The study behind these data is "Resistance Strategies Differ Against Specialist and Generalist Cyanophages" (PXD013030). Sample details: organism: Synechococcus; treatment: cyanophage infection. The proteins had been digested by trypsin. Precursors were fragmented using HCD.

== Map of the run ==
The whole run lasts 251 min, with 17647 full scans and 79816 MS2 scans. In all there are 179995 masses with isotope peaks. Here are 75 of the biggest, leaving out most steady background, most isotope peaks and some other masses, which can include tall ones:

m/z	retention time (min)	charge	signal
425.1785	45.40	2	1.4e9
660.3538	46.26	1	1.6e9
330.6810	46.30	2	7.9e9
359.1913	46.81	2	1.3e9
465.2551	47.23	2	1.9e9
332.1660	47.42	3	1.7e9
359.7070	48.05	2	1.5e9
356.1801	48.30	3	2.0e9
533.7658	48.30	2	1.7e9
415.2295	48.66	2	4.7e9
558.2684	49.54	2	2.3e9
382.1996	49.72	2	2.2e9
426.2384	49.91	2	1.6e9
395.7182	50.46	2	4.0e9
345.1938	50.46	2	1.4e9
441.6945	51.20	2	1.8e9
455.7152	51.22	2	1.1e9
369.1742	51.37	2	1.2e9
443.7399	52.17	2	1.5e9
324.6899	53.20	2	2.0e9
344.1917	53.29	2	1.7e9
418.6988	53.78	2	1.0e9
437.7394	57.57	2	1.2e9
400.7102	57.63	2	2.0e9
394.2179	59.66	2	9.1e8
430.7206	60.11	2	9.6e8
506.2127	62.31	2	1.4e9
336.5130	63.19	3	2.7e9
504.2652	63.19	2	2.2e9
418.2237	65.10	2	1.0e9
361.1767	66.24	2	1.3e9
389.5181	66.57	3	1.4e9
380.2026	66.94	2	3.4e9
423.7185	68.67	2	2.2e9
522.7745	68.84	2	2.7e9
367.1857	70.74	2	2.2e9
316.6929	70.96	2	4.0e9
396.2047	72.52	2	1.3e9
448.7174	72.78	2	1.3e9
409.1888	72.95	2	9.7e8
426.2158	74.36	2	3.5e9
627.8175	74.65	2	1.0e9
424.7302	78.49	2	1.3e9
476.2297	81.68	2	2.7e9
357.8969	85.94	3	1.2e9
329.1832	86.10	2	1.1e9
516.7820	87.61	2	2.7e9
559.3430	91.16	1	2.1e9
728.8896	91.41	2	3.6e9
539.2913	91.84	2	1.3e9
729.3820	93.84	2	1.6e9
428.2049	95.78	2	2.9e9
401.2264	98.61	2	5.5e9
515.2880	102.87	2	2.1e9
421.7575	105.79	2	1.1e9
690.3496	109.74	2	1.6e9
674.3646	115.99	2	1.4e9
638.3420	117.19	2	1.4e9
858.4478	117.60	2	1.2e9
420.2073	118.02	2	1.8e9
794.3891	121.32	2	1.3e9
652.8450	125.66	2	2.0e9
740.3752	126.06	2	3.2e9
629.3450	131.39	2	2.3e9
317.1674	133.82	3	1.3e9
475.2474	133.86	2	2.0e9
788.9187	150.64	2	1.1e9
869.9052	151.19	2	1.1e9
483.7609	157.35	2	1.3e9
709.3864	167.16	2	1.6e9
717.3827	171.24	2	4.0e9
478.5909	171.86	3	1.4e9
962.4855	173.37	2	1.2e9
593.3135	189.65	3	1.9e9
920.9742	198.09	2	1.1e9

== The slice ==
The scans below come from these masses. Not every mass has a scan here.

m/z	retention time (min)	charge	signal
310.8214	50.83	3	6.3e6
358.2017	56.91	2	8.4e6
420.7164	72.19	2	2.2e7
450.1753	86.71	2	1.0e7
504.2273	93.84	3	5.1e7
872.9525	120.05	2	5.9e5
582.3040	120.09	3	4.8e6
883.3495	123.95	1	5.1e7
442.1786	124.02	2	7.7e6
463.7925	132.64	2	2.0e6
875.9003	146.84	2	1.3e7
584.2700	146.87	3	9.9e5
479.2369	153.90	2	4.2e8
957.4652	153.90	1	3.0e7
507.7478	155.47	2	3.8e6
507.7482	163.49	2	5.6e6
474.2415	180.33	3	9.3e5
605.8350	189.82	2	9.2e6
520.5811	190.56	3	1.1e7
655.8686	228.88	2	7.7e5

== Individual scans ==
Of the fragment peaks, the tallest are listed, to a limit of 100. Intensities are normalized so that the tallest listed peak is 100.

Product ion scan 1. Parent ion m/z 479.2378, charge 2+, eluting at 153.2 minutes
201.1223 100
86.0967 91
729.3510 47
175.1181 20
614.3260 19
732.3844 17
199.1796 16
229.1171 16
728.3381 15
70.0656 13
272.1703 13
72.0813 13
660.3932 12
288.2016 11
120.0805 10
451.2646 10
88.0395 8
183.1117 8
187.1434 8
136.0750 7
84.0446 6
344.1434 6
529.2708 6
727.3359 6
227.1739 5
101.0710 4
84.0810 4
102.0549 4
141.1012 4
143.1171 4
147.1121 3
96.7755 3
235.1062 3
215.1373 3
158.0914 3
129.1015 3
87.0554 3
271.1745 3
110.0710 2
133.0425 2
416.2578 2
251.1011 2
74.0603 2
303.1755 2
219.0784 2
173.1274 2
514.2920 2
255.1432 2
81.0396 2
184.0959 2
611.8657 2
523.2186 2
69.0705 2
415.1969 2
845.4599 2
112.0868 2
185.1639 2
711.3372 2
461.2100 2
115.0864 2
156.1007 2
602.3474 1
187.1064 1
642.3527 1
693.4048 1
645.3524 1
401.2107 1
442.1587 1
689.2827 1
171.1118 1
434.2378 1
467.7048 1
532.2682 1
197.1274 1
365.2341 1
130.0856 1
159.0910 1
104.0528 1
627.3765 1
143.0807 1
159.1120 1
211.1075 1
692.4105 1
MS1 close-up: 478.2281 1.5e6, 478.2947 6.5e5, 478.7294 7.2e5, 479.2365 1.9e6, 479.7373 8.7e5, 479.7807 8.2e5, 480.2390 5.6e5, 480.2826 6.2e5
Top candidate: DLDYYLR
Match confidence: confident, 98%
Interpreted peaks:
86.0967 → immonium L/I
88.0395 → a1
112.0868 → immonium R-NH3
136.0750 → immonium Y
158.0914 → y1-NH3
175.1181 → y1
201.1223 → a2
211.1075 → b2-H2O
229.1171 → b2
271.1745 → y2-NH3
288.2016 → y2
344.1434 → b3
434.2378 → y3-NH3
442.1587 → internal DYY
451.2646 → y3
614.3260 → y4
711.3372 → y5-H2O
729.3510 → y5

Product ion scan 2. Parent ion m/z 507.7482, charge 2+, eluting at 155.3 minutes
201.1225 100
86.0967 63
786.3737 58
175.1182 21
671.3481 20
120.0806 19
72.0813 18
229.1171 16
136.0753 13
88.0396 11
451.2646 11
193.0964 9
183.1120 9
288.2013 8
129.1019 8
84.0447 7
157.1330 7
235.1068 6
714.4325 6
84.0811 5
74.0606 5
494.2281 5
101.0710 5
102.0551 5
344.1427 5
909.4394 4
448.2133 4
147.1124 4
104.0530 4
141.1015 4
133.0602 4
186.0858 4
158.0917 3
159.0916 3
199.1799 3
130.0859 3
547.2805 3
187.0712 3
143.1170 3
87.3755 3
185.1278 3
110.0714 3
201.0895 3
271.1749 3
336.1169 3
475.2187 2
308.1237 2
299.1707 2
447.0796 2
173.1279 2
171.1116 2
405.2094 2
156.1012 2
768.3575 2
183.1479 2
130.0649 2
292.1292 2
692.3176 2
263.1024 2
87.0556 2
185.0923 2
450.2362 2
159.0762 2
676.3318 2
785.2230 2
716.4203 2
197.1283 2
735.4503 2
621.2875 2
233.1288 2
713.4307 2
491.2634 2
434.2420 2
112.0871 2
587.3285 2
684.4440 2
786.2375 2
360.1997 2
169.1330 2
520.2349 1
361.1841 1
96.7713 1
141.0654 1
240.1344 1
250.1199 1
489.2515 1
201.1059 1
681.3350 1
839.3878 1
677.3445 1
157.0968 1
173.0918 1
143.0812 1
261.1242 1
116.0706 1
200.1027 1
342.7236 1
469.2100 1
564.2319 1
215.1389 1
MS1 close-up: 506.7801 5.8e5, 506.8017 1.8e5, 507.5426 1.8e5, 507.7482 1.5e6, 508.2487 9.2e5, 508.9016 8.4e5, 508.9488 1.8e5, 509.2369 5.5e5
Top candidate: not identified

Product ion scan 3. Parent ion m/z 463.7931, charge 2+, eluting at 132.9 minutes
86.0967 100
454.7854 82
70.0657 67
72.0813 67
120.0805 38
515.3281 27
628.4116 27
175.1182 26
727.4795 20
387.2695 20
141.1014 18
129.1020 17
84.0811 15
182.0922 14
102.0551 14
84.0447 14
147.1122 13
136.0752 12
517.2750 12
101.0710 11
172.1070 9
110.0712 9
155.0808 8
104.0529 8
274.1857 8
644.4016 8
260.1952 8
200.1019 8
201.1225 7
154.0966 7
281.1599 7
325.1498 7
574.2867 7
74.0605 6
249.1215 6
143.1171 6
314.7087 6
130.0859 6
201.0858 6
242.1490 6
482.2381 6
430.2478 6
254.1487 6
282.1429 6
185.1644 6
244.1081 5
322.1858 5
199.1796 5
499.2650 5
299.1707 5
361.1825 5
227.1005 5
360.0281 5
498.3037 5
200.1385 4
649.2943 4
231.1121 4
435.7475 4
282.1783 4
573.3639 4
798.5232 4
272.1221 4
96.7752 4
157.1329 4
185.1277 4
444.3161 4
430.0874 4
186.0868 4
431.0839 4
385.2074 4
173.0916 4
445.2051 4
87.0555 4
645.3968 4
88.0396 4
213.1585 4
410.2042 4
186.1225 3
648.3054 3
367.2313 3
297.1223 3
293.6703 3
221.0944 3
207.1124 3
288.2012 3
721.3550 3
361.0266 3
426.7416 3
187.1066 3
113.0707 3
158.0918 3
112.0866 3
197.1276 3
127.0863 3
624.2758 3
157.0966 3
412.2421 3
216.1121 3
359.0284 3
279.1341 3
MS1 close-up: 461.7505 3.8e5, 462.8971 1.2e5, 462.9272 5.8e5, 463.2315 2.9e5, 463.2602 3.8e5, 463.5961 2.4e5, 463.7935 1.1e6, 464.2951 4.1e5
Top candidate: QAVLQLVR
Match confidence: confident, 99%
Interpreted peaks:
72.0813 → immonium V
84.0447 → immonium Q-NH3
86.0967 → immonium L/I
101.0710 → a1
112.0866 → immonium R-NH3
158.0918 → y1-NH3
172.1070 → a2
175.1182 → y1
182.0922 → b2-H2O
185.1644 → internal VL-CO
200.1019 → b2
213.1585 → internal VL
242.1490 → internal LQ
274.1857 → y2
281.1599 → b3-H2O
282.1429 → b3-NH3
299.1707 → b3
314.7087 → y5²⁺
387.2695 → y3
454.7854 → precursor-H2O²⁺
498.3037 → y4-NH3
515.3281 → y4
628.4116 → y5
727.4795 → y6
798.5232 → y7

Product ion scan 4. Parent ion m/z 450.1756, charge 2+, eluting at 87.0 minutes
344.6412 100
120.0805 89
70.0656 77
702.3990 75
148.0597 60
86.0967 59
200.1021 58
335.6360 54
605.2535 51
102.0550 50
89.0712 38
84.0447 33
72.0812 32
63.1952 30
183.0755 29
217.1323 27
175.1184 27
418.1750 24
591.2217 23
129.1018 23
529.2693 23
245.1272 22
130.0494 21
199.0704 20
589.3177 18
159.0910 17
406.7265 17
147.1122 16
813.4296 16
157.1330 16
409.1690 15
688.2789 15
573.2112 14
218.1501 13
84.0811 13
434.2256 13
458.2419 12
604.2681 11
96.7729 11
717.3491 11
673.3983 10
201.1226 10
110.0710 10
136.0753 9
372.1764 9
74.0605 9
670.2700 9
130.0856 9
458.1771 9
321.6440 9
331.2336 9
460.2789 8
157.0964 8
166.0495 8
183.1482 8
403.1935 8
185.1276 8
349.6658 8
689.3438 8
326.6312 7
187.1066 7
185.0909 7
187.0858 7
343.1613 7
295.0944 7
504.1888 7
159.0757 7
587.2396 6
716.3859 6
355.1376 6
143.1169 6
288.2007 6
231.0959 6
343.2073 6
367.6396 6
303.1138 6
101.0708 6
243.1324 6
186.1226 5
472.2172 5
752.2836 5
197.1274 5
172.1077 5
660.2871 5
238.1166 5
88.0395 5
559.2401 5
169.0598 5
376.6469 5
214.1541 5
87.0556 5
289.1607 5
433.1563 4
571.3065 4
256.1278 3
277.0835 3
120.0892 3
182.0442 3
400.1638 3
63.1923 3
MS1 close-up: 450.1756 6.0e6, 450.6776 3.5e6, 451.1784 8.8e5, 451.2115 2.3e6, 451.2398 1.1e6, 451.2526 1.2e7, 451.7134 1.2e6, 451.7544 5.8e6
Top candidate: FPSASDM(+15.99)E
Match confidence: tentative, 45%
Interpreted peaks:
70.0656 → immonium P
84.0447 → immonium E-H2O
88.0395 → immonium D
102.0550 → immonium E
120.0805 → immonium F
130.0494 → y1-H2O
148.0597 → y1
217.1323 → a2
231.0959 → y2-CH4SO
238.1166 → internal PSA-H2O
245.1272 → b2
256.1278 → internal PSA
277.0835 → y2-H2O
295.0944 → y2
343.1613 → internal PSAS
403.1935 → b4
418.1750 → precursor-CH4SO²⁺
433.1563 → y4-CH4SO
472.2172 → b5-H2O
504.1888 → y5-CH4SO
587.2396 → b6-H2O
591.2217 → y6-CH4SO
605.2535 → b6
688.2789 → y7-CH4SO
752.2836 → b7

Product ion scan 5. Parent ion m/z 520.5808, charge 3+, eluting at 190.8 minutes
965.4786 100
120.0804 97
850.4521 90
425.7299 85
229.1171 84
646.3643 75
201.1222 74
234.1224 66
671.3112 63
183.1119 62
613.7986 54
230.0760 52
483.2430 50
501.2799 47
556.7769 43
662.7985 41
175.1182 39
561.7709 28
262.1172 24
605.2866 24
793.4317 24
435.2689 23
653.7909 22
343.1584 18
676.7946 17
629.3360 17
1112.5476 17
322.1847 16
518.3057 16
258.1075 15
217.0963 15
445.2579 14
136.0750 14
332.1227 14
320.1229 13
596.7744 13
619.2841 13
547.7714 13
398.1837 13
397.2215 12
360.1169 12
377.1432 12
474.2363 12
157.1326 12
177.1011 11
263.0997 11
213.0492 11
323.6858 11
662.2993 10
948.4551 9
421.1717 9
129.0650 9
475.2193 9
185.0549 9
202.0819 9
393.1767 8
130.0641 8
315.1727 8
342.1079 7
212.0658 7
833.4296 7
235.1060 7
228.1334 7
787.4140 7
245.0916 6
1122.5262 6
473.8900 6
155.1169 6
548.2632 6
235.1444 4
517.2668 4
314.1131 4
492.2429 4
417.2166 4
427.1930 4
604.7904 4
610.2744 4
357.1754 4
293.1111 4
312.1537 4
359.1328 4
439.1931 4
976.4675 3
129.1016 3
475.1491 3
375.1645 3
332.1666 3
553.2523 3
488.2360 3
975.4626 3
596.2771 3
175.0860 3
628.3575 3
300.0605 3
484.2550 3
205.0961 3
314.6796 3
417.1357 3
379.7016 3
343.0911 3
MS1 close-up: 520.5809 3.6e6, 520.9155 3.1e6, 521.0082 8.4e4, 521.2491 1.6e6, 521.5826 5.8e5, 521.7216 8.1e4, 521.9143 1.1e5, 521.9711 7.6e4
Top candidate: no peptide assigned

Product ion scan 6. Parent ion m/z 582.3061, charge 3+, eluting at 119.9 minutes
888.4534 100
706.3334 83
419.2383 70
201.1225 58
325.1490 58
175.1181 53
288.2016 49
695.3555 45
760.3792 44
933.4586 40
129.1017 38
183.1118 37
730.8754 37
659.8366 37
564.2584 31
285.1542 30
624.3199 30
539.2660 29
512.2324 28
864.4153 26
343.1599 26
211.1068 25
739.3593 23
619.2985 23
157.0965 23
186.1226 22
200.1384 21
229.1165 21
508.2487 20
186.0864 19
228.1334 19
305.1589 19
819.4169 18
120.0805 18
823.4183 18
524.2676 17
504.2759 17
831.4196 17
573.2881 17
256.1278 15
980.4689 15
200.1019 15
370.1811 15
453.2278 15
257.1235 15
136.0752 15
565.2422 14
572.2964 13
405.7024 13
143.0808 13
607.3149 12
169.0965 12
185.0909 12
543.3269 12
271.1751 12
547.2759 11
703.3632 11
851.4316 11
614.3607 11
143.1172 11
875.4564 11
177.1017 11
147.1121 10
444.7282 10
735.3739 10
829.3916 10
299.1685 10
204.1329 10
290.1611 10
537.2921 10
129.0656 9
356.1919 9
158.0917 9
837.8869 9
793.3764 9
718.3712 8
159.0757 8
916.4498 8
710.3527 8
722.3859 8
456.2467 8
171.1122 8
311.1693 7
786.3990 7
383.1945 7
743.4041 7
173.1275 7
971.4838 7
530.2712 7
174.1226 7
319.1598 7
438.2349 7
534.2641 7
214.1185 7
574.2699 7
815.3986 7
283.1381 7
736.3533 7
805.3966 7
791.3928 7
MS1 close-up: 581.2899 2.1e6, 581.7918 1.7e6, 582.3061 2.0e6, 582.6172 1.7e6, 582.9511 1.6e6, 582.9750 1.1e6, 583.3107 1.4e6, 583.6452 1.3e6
Top candidate: VGQAAASSK(+57.02)PGSIDPFR
Match confidence: fairly confident, 90%
Interpreted peaks:
120.0805 → immonium F
129.1017 → a2
157.0965 → b2
158.0917 → y1-NH3
175.1181 → y1
214.1185 → internal AAA
257.1235 → internal GQA
285.1542 → b3
305.1589 → y2-NH3
356.1919 → b4
419.2383 → y3
444.7282 → y8²⁺
530.2712 → y15³⁺
534.2641 → y4
537.2921 → y9²⁺
572.2964 → y10-NH3²⁺
624.3199 → y11²⁺
659.8366 → y12²⁺
695.3555 → y13²⁺
730.8754 → y14²⁺
823.4183 → y16²⁺
888.4534 → y8

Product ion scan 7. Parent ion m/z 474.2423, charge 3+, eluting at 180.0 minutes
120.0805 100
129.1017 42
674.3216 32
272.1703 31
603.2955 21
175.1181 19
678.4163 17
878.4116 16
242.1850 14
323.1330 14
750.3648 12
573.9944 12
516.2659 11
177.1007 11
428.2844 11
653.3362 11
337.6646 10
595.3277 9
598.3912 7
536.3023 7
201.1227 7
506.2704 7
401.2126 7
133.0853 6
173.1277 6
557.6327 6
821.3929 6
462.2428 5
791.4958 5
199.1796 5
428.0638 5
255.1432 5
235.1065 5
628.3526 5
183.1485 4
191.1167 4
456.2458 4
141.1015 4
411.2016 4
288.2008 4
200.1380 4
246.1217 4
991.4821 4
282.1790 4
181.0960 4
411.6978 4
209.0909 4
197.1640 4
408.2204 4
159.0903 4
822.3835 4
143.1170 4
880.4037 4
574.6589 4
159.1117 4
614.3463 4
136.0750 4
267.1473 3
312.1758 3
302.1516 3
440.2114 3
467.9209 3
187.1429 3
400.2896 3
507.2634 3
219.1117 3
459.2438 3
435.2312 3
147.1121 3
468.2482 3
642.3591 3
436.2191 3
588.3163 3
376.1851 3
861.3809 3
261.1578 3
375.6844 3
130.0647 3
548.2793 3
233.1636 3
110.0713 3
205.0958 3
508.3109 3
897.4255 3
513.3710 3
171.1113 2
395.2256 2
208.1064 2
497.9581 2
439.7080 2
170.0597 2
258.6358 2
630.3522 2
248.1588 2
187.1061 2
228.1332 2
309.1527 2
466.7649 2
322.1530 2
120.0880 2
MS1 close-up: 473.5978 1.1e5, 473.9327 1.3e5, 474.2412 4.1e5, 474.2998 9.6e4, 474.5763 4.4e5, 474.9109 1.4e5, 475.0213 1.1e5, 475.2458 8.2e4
Top candidate: QPNLAFFSGFHR
Match confidence: confident, 99%
Interpreted peaks:
110.0713 → immonium H
120.0805 → immonium F
175.1181 → y1
208.1064 → b2-H2O
209.0909 → b2-NH3
258.6358 → y4²⁺
302.1516 → y5²⁺
312.1758 → y2
322.1530 → b3-H2O
323.1330 → b3-NH3
375.6844 → y6²⁺
435.2312 → b4-H2O
436.2191 → b4-NH3
440.2114 → y7-H2O²⁺
459.2438 → y3
506.2704 → b5-H2O
516.2659 → y4
603.2955 → y5
653.3362 → b6-H2O
750.3648 → y6
880.4037 → y7-NH3
897.4255 → y7

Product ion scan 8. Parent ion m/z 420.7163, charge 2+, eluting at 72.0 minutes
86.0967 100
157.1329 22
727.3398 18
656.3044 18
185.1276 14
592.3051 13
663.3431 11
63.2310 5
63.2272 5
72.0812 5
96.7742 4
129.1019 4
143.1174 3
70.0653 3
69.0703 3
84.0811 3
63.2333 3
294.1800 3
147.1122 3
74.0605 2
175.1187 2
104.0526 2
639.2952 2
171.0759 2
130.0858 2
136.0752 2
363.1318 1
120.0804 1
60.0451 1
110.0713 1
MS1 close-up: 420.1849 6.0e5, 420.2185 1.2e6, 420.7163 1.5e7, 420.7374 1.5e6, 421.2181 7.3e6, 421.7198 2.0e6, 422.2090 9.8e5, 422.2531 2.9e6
Top candidate: IAGSM(+15.99)AFK
Match confidence: confident, 99%
Interpreted peaks:
60.0451 → immonium S
84.0811 → immonium K-NH3
86.0967 → immonium L/I
104.0526 → immonium M
120.0804 → immonium F
129.1019 → y1-H2O
130.0858 → y1-NH3
147.1122 → y1
157.1329 → a2
185.1276 → b2
294.1800 → y2
363.1318 → internal AGSM(+15.99)
592.3051 → y6-CH4SO
656.3044 → y6
663.3431 → y7-CH4SO
727.3398 → y7

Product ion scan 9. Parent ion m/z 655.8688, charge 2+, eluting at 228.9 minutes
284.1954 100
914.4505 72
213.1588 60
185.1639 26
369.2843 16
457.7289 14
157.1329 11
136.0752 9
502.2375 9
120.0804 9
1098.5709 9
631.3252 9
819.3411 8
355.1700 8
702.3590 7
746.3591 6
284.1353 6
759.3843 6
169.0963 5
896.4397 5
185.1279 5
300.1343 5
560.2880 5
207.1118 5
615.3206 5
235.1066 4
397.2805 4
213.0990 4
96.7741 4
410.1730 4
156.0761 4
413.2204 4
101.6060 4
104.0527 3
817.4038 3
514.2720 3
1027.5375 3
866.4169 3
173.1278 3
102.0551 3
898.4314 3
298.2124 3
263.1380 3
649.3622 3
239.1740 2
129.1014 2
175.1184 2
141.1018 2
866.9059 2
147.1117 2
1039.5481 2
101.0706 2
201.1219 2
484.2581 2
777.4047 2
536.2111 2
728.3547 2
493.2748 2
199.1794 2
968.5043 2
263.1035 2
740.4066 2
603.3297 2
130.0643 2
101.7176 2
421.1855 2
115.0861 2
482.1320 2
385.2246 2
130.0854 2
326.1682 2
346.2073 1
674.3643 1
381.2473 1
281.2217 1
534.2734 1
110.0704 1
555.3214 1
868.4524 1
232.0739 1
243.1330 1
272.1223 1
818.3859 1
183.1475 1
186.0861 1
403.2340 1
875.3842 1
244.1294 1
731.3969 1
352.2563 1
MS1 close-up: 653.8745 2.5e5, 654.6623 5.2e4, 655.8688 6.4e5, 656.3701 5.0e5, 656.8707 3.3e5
Top candidate: VLAIPAMLFAAGH
Match confidence: confident, 99%
Interpreted peaks:
104.0527 → immonium M
110.0704 → immonium H
120.0804 → immonium F
141.1018 → internal PA-CO
156.0761 → y1
157.1329 → internal LA-CO
169.0963 → internal PA
185.1279 → internal LA
185.1639 → a2
213.0990 → y2
213.1588 → b2
284.1353 → y3
284.1954 → b3
298.2124 → internal LAI
300.1343 → internal PAM
355.1700 → y4
369.2843 → a4
397.2805 → b4
403.2340 → internal LFAA
413.2204 → internal IPAM
457.7289 → y9²⁺
502.2375 → y5
514.2720 → y10²⁺
560.2880 → internal PAMLF
615.3206 → y6
631.3252 → internal PAMLFA
746.3591 → y7
817.4038 → y8
914.4505 → y9
1027.5375 → y10
1098.5709 → y11

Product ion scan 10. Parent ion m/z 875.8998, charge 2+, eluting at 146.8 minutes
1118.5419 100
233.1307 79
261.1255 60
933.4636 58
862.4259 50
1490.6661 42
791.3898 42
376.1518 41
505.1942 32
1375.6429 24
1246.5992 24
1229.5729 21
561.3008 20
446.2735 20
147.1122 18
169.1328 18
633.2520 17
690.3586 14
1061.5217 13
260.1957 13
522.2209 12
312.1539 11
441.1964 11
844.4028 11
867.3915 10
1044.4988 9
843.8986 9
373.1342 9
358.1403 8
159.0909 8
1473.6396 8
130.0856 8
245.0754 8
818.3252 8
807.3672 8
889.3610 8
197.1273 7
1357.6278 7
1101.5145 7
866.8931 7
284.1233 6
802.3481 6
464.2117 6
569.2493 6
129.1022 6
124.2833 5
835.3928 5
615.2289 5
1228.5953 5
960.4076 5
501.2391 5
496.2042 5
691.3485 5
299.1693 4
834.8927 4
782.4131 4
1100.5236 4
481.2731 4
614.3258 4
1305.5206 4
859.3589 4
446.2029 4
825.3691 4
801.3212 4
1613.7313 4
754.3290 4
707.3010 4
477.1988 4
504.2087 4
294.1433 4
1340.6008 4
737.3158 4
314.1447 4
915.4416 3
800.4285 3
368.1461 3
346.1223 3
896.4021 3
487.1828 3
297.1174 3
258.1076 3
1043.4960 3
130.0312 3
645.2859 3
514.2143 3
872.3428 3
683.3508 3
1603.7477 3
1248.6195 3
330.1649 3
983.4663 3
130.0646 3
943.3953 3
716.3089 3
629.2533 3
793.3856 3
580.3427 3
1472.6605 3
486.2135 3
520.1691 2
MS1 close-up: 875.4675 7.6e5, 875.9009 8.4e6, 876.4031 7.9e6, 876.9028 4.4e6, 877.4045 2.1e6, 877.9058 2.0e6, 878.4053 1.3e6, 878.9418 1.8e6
Top candidate: M(+15.99)LDEQGQAATEDWIK
Match confidence: confident, 99%
Interpreted peaks:
129.1022 → y1-H2O
130.0856 → y1-NH3
147.1122 → y1
159.0909 → immonium W
197.1273 → b2-CH4SO
233.1307 → a2
245.0754 → internal DE
258.1076 → internal EQ
260.1957 → y2
261.1255 → b2
312.1539 → b3-CH4SO
314.1447 → internal QGQ
346.1223 → internal TED
358.1403 → b3-H2O
373.1342 → internal DEQ
376.1518 → b3
441.1964 → b4-CH4SO
446.2735 → y3
477.1988 → a4
486.2135 → internal LDEQ
487.1828 → b4-H2O
505.1942 → b4
561.3008 → y4
633.2520 → b5
754.3290 → b7-CH4SO
791.3898 → y6
818.3252 → b7
825.3691 → b8-CH4SO
843.8986 → precursor-CH4SO²⁺
844.4028 → precursor-CH4SO²⁺+i
862.4259 → y7
866.8931 → precursor-H2O²⁺
867.3915 → precursor-NH3²⁺
872.3428 → b8-NH3
889.3610 → b8
896.4021 → b9-CH4SO
933.4636 → y8
960.4076 → b9
1044.4988 → y9-NH3
1061.5217 → y9
1100.5236 → y10-H2O
1101.5145 → y10-NH3
1118.5419 → y10
1228.5953 → y11-H2O
1229.5729 → y11-NH3
1246.5992 → y11
1305.5206 → b12
1357.6278 → y12-H2O
1375.6429 → y12
1472.6605 → y13-H2O
1473.6396 → y13-NH3
1490.6661 → y13
1603.7477 → y14

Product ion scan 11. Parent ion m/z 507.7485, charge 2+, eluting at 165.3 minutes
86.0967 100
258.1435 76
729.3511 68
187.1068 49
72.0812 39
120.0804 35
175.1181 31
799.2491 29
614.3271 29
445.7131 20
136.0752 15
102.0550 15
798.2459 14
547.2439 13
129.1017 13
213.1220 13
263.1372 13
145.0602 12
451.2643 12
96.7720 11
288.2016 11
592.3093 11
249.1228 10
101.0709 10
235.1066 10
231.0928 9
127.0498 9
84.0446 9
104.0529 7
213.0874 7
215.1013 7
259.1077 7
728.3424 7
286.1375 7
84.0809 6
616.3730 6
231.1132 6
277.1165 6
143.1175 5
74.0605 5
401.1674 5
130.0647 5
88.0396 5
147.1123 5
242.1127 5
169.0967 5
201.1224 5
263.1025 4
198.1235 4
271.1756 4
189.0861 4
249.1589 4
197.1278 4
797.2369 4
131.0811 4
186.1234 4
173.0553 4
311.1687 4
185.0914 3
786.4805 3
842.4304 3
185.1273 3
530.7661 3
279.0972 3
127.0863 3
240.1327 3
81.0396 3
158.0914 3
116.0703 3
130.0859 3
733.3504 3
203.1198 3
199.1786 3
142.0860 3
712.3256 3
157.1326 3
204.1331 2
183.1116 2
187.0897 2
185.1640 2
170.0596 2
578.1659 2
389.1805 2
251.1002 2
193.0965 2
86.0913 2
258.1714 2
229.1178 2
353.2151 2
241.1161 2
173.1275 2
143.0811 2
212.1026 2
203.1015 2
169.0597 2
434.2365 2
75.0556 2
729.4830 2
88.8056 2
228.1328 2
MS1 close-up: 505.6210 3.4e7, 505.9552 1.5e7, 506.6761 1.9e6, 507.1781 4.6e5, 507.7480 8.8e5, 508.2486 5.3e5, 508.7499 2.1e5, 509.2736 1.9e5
Compared with scan 1, the neutral mass is about 57.02 Da heavier. Recurring here: that scan's y1, y2, y3, y4 and y5. Moved by the same mass: that scan's b2 to 286.1375, b3 to 401.1674.
Top candidate: (+57.02)-DLDYYLR
Match confidence: leaning, 75%
Competing matches: D(+57.02)LDYYLR (doubtful, 15%)
Same sequence; the site is what is uncertain.
Interpreted peaks (first sequence):
86.0967 → immonium L/I
88.0396 → immonium D
136.0752 → immonium Y
145.0602 → a1
158.0914 → y1-NH3
173.0553 → b1
175.1181 → y1
201.1224 → internal LD-CO
229.1178 → internal LD
251.1002 → internal DY-CO
258.1435 → a2
271.1756 → y2-NH3
279.0972 → internal DY
286.1375 → b2
288.2016 → y2
401.1674 → b3
434.2365 → y3-NH3
451.2643 → y3
614.3271 → y4
712.3256 → y5-NH3
729.3511 → y5
842.4304 → y6

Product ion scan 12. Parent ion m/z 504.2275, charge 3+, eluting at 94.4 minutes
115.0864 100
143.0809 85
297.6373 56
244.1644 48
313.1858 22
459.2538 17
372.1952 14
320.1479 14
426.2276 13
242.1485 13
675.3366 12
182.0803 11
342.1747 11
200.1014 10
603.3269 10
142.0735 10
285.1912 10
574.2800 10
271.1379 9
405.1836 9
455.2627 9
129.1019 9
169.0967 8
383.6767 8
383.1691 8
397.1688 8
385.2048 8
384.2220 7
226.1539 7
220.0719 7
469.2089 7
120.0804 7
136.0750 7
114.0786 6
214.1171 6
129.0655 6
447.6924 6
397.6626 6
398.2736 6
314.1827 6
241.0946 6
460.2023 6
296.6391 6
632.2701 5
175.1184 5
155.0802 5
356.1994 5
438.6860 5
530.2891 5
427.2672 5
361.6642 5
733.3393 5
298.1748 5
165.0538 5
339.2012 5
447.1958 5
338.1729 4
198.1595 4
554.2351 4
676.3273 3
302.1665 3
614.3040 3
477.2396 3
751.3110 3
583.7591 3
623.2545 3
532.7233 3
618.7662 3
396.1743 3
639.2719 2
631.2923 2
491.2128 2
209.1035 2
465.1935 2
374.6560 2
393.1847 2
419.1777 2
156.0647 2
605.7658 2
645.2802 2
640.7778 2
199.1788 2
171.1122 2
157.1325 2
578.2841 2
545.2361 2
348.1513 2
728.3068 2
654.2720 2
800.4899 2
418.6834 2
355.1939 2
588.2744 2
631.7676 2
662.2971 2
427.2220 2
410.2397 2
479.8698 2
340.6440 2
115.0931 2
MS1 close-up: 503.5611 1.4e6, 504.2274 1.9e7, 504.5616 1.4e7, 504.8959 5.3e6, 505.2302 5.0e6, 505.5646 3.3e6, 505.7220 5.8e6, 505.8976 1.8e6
Top candidate: unidentified

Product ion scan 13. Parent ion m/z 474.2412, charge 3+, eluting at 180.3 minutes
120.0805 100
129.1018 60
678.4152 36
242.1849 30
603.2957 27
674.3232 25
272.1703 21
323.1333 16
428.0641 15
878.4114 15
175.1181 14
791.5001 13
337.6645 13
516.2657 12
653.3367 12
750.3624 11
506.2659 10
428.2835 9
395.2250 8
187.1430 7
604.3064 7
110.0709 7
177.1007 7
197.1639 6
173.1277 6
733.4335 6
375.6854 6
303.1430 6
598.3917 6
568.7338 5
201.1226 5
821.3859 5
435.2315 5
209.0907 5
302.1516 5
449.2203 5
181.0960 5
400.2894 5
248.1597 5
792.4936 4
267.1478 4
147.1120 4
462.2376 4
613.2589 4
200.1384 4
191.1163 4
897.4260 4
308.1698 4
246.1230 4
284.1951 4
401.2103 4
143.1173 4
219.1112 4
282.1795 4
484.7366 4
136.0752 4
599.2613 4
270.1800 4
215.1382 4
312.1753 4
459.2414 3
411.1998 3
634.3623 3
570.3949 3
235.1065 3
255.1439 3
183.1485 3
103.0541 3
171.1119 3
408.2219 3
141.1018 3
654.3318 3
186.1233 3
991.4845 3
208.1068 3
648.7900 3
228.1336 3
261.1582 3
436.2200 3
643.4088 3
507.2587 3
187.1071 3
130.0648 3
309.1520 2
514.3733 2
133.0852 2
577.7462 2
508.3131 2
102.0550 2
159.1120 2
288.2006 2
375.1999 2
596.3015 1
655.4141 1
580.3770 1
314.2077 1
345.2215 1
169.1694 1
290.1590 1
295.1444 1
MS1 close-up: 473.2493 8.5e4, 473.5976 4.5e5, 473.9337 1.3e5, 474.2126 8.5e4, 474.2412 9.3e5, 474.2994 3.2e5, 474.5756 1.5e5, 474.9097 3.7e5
Same precursor as scan 7 and at about the same time. The peaks in common include that scan's y2, y3, y4, y5, y5²⁺, y6, y6²⁺ and y7.
Top candidate: QPNLAFFSGFHR
Match confidence: confident, 99%
Interpreted peaks:
110.0709 → immonium H
120.0805 → immonium F
175.1181 → y1
208.1068 → b2-H2O
209.0907 → b2-NH3
302.1516 → y5²⁺
312.1753 → y2
323.1333 → b3-NH3
375.6854 → y6²⁺
435.2315 → b4-H2O
436.2200 → b4-NH3
449.2203 → y7²⁺
459.2414 → y3
484.7366 → y8²⁺
506.2659 → b5-H2O
507.2587 → b5-NH3
516.2657 → y4
603.2957 → y5
653.3367 → b6-H2O
750.3624 → y6
897.4260 → y7

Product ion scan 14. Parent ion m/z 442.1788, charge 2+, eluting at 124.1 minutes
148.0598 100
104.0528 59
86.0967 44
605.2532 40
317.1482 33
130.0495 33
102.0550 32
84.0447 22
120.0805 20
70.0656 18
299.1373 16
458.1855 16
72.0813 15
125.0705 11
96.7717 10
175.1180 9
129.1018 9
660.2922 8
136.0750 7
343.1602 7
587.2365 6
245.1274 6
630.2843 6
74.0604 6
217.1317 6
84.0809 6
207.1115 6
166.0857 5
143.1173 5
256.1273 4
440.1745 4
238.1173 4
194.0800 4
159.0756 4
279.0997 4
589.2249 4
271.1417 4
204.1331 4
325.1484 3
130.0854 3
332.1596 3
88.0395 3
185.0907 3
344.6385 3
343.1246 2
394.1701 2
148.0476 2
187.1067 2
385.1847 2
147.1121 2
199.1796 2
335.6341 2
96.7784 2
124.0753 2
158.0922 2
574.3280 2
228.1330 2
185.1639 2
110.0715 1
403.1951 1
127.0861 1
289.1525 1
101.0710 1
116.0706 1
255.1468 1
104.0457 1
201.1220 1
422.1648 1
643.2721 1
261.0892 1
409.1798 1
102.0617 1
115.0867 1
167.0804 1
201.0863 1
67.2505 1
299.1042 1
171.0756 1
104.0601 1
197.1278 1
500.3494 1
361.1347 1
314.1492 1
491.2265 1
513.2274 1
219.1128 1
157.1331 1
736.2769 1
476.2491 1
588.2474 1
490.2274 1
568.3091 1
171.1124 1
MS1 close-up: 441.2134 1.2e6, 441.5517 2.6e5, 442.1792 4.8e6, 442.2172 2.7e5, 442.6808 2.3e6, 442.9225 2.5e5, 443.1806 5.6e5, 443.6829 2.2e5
Top candidate: FPSASDME
Match confidence: confident, 99%
Interpreted peaks:
70.0656 → immonium P
84.0447 → immonium E-H2O
88.0395 → immonium D
102.0550 → immonium E
104.0528 → immonium M
120.0805 → immonium F
130.0495 → y1-H2O
148.0598 → y1
159.0756 → internal SA
167.0804 → internal PS-H2O
185.0907 → internal PS
217.1317 → a2
238.1173 → internal PSA-H2O
245.1274 → b2
256.1273 → internal PSA
261.0892 → y2-H2O
279.0997 → y2
314.1492 → b3-H2O
332.1596 → b3
343.1602 → internal PSAS
361.1347 → internal SASD
385.1847 → b4-H2O
403.1951 → b4
458.1855 → internal PSASD
490.2274 → b5
589.2249 → internal PSASDM
605.2532 → b6
736.2769 → y7

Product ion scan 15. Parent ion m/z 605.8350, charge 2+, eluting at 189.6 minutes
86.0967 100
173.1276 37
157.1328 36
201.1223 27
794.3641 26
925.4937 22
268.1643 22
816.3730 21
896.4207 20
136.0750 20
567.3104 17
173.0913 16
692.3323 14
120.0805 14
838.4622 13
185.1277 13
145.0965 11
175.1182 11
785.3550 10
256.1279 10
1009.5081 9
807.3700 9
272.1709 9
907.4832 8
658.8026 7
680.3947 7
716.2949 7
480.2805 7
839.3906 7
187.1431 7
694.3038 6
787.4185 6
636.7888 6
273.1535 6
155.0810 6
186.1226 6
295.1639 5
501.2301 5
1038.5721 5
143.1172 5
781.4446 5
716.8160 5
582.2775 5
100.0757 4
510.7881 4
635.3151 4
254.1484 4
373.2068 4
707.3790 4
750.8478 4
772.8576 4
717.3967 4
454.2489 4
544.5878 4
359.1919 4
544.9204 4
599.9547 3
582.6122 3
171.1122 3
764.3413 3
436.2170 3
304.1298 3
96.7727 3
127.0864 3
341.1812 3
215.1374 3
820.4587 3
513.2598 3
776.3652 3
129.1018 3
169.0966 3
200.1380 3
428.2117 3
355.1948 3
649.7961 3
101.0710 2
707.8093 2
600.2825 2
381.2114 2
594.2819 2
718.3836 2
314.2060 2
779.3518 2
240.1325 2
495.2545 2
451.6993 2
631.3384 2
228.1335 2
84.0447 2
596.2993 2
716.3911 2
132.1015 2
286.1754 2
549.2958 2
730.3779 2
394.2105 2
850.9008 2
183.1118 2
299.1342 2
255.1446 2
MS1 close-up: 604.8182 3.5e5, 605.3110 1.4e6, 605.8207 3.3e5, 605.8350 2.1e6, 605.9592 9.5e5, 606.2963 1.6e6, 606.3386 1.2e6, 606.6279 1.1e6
Top candidate: ATLSGTISK(+57.02)YL
Match confidence: fairly confident, 90%
Interpreted peaks:
86.0967 → immonium L/I
132.1015 → y1
136.0750 → immonium Y
145.0965 → a2
155.0810 → b2-H2O
173.0913 → b2
268.1643 → b3-H2O
286.1754 → b3
295.1639 → y2
355.1948 → b4-H2O
359.1919 → internal TLSG
373.2068 → b4
436.2170 → internal SK(+57.02)Y
454.2489 → y8-H2O²⁺
480.2805 → y3
510.7881 → y9-H2O²⁺
513.2598 → b6-H2O
549.2958 → y4-H2O
567.3104 → y4
680.3947 → y5
781.4446 → y6
820.4587 → y7-H2O
838.4622 → y7
907.4832 → y8-H2O
925.4937 → y8
1038.5721 → y9

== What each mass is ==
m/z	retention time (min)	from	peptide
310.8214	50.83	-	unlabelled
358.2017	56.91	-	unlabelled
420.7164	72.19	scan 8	IAGSM(+15.99)AFK
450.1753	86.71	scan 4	FPSASDM(+15.99)E (only a guess)
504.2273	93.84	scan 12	unlabelled
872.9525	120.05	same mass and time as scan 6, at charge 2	VGQAAASSK(+57.02)PGSIDPFR
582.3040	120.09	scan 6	VGQAAASSK(+57.02)PGSIDPFR
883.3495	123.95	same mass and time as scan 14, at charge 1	FPSASDME
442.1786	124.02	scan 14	FPSASDME
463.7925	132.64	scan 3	QAVLQLVR
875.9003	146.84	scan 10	M(+15.99)LDEQGQAATEDWIK
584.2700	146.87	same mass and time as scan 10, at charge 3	M(+15.99)LDEQGQAATEDWIK
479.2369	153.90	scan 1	DLDYYLR
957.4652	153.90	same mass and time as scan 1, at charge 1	DLDYYLR
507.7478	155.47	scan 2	unlabelled
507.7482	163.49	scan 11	(+57.02)-DLDYYLR (site uncertain)
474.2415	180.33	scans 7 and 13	QPNLAFFSGFHR
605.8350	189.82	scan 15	ATLSGTISK(+57.02)YL
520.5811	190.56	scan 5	unlabelled
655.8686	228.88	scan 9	VLAIPAMLFAAGH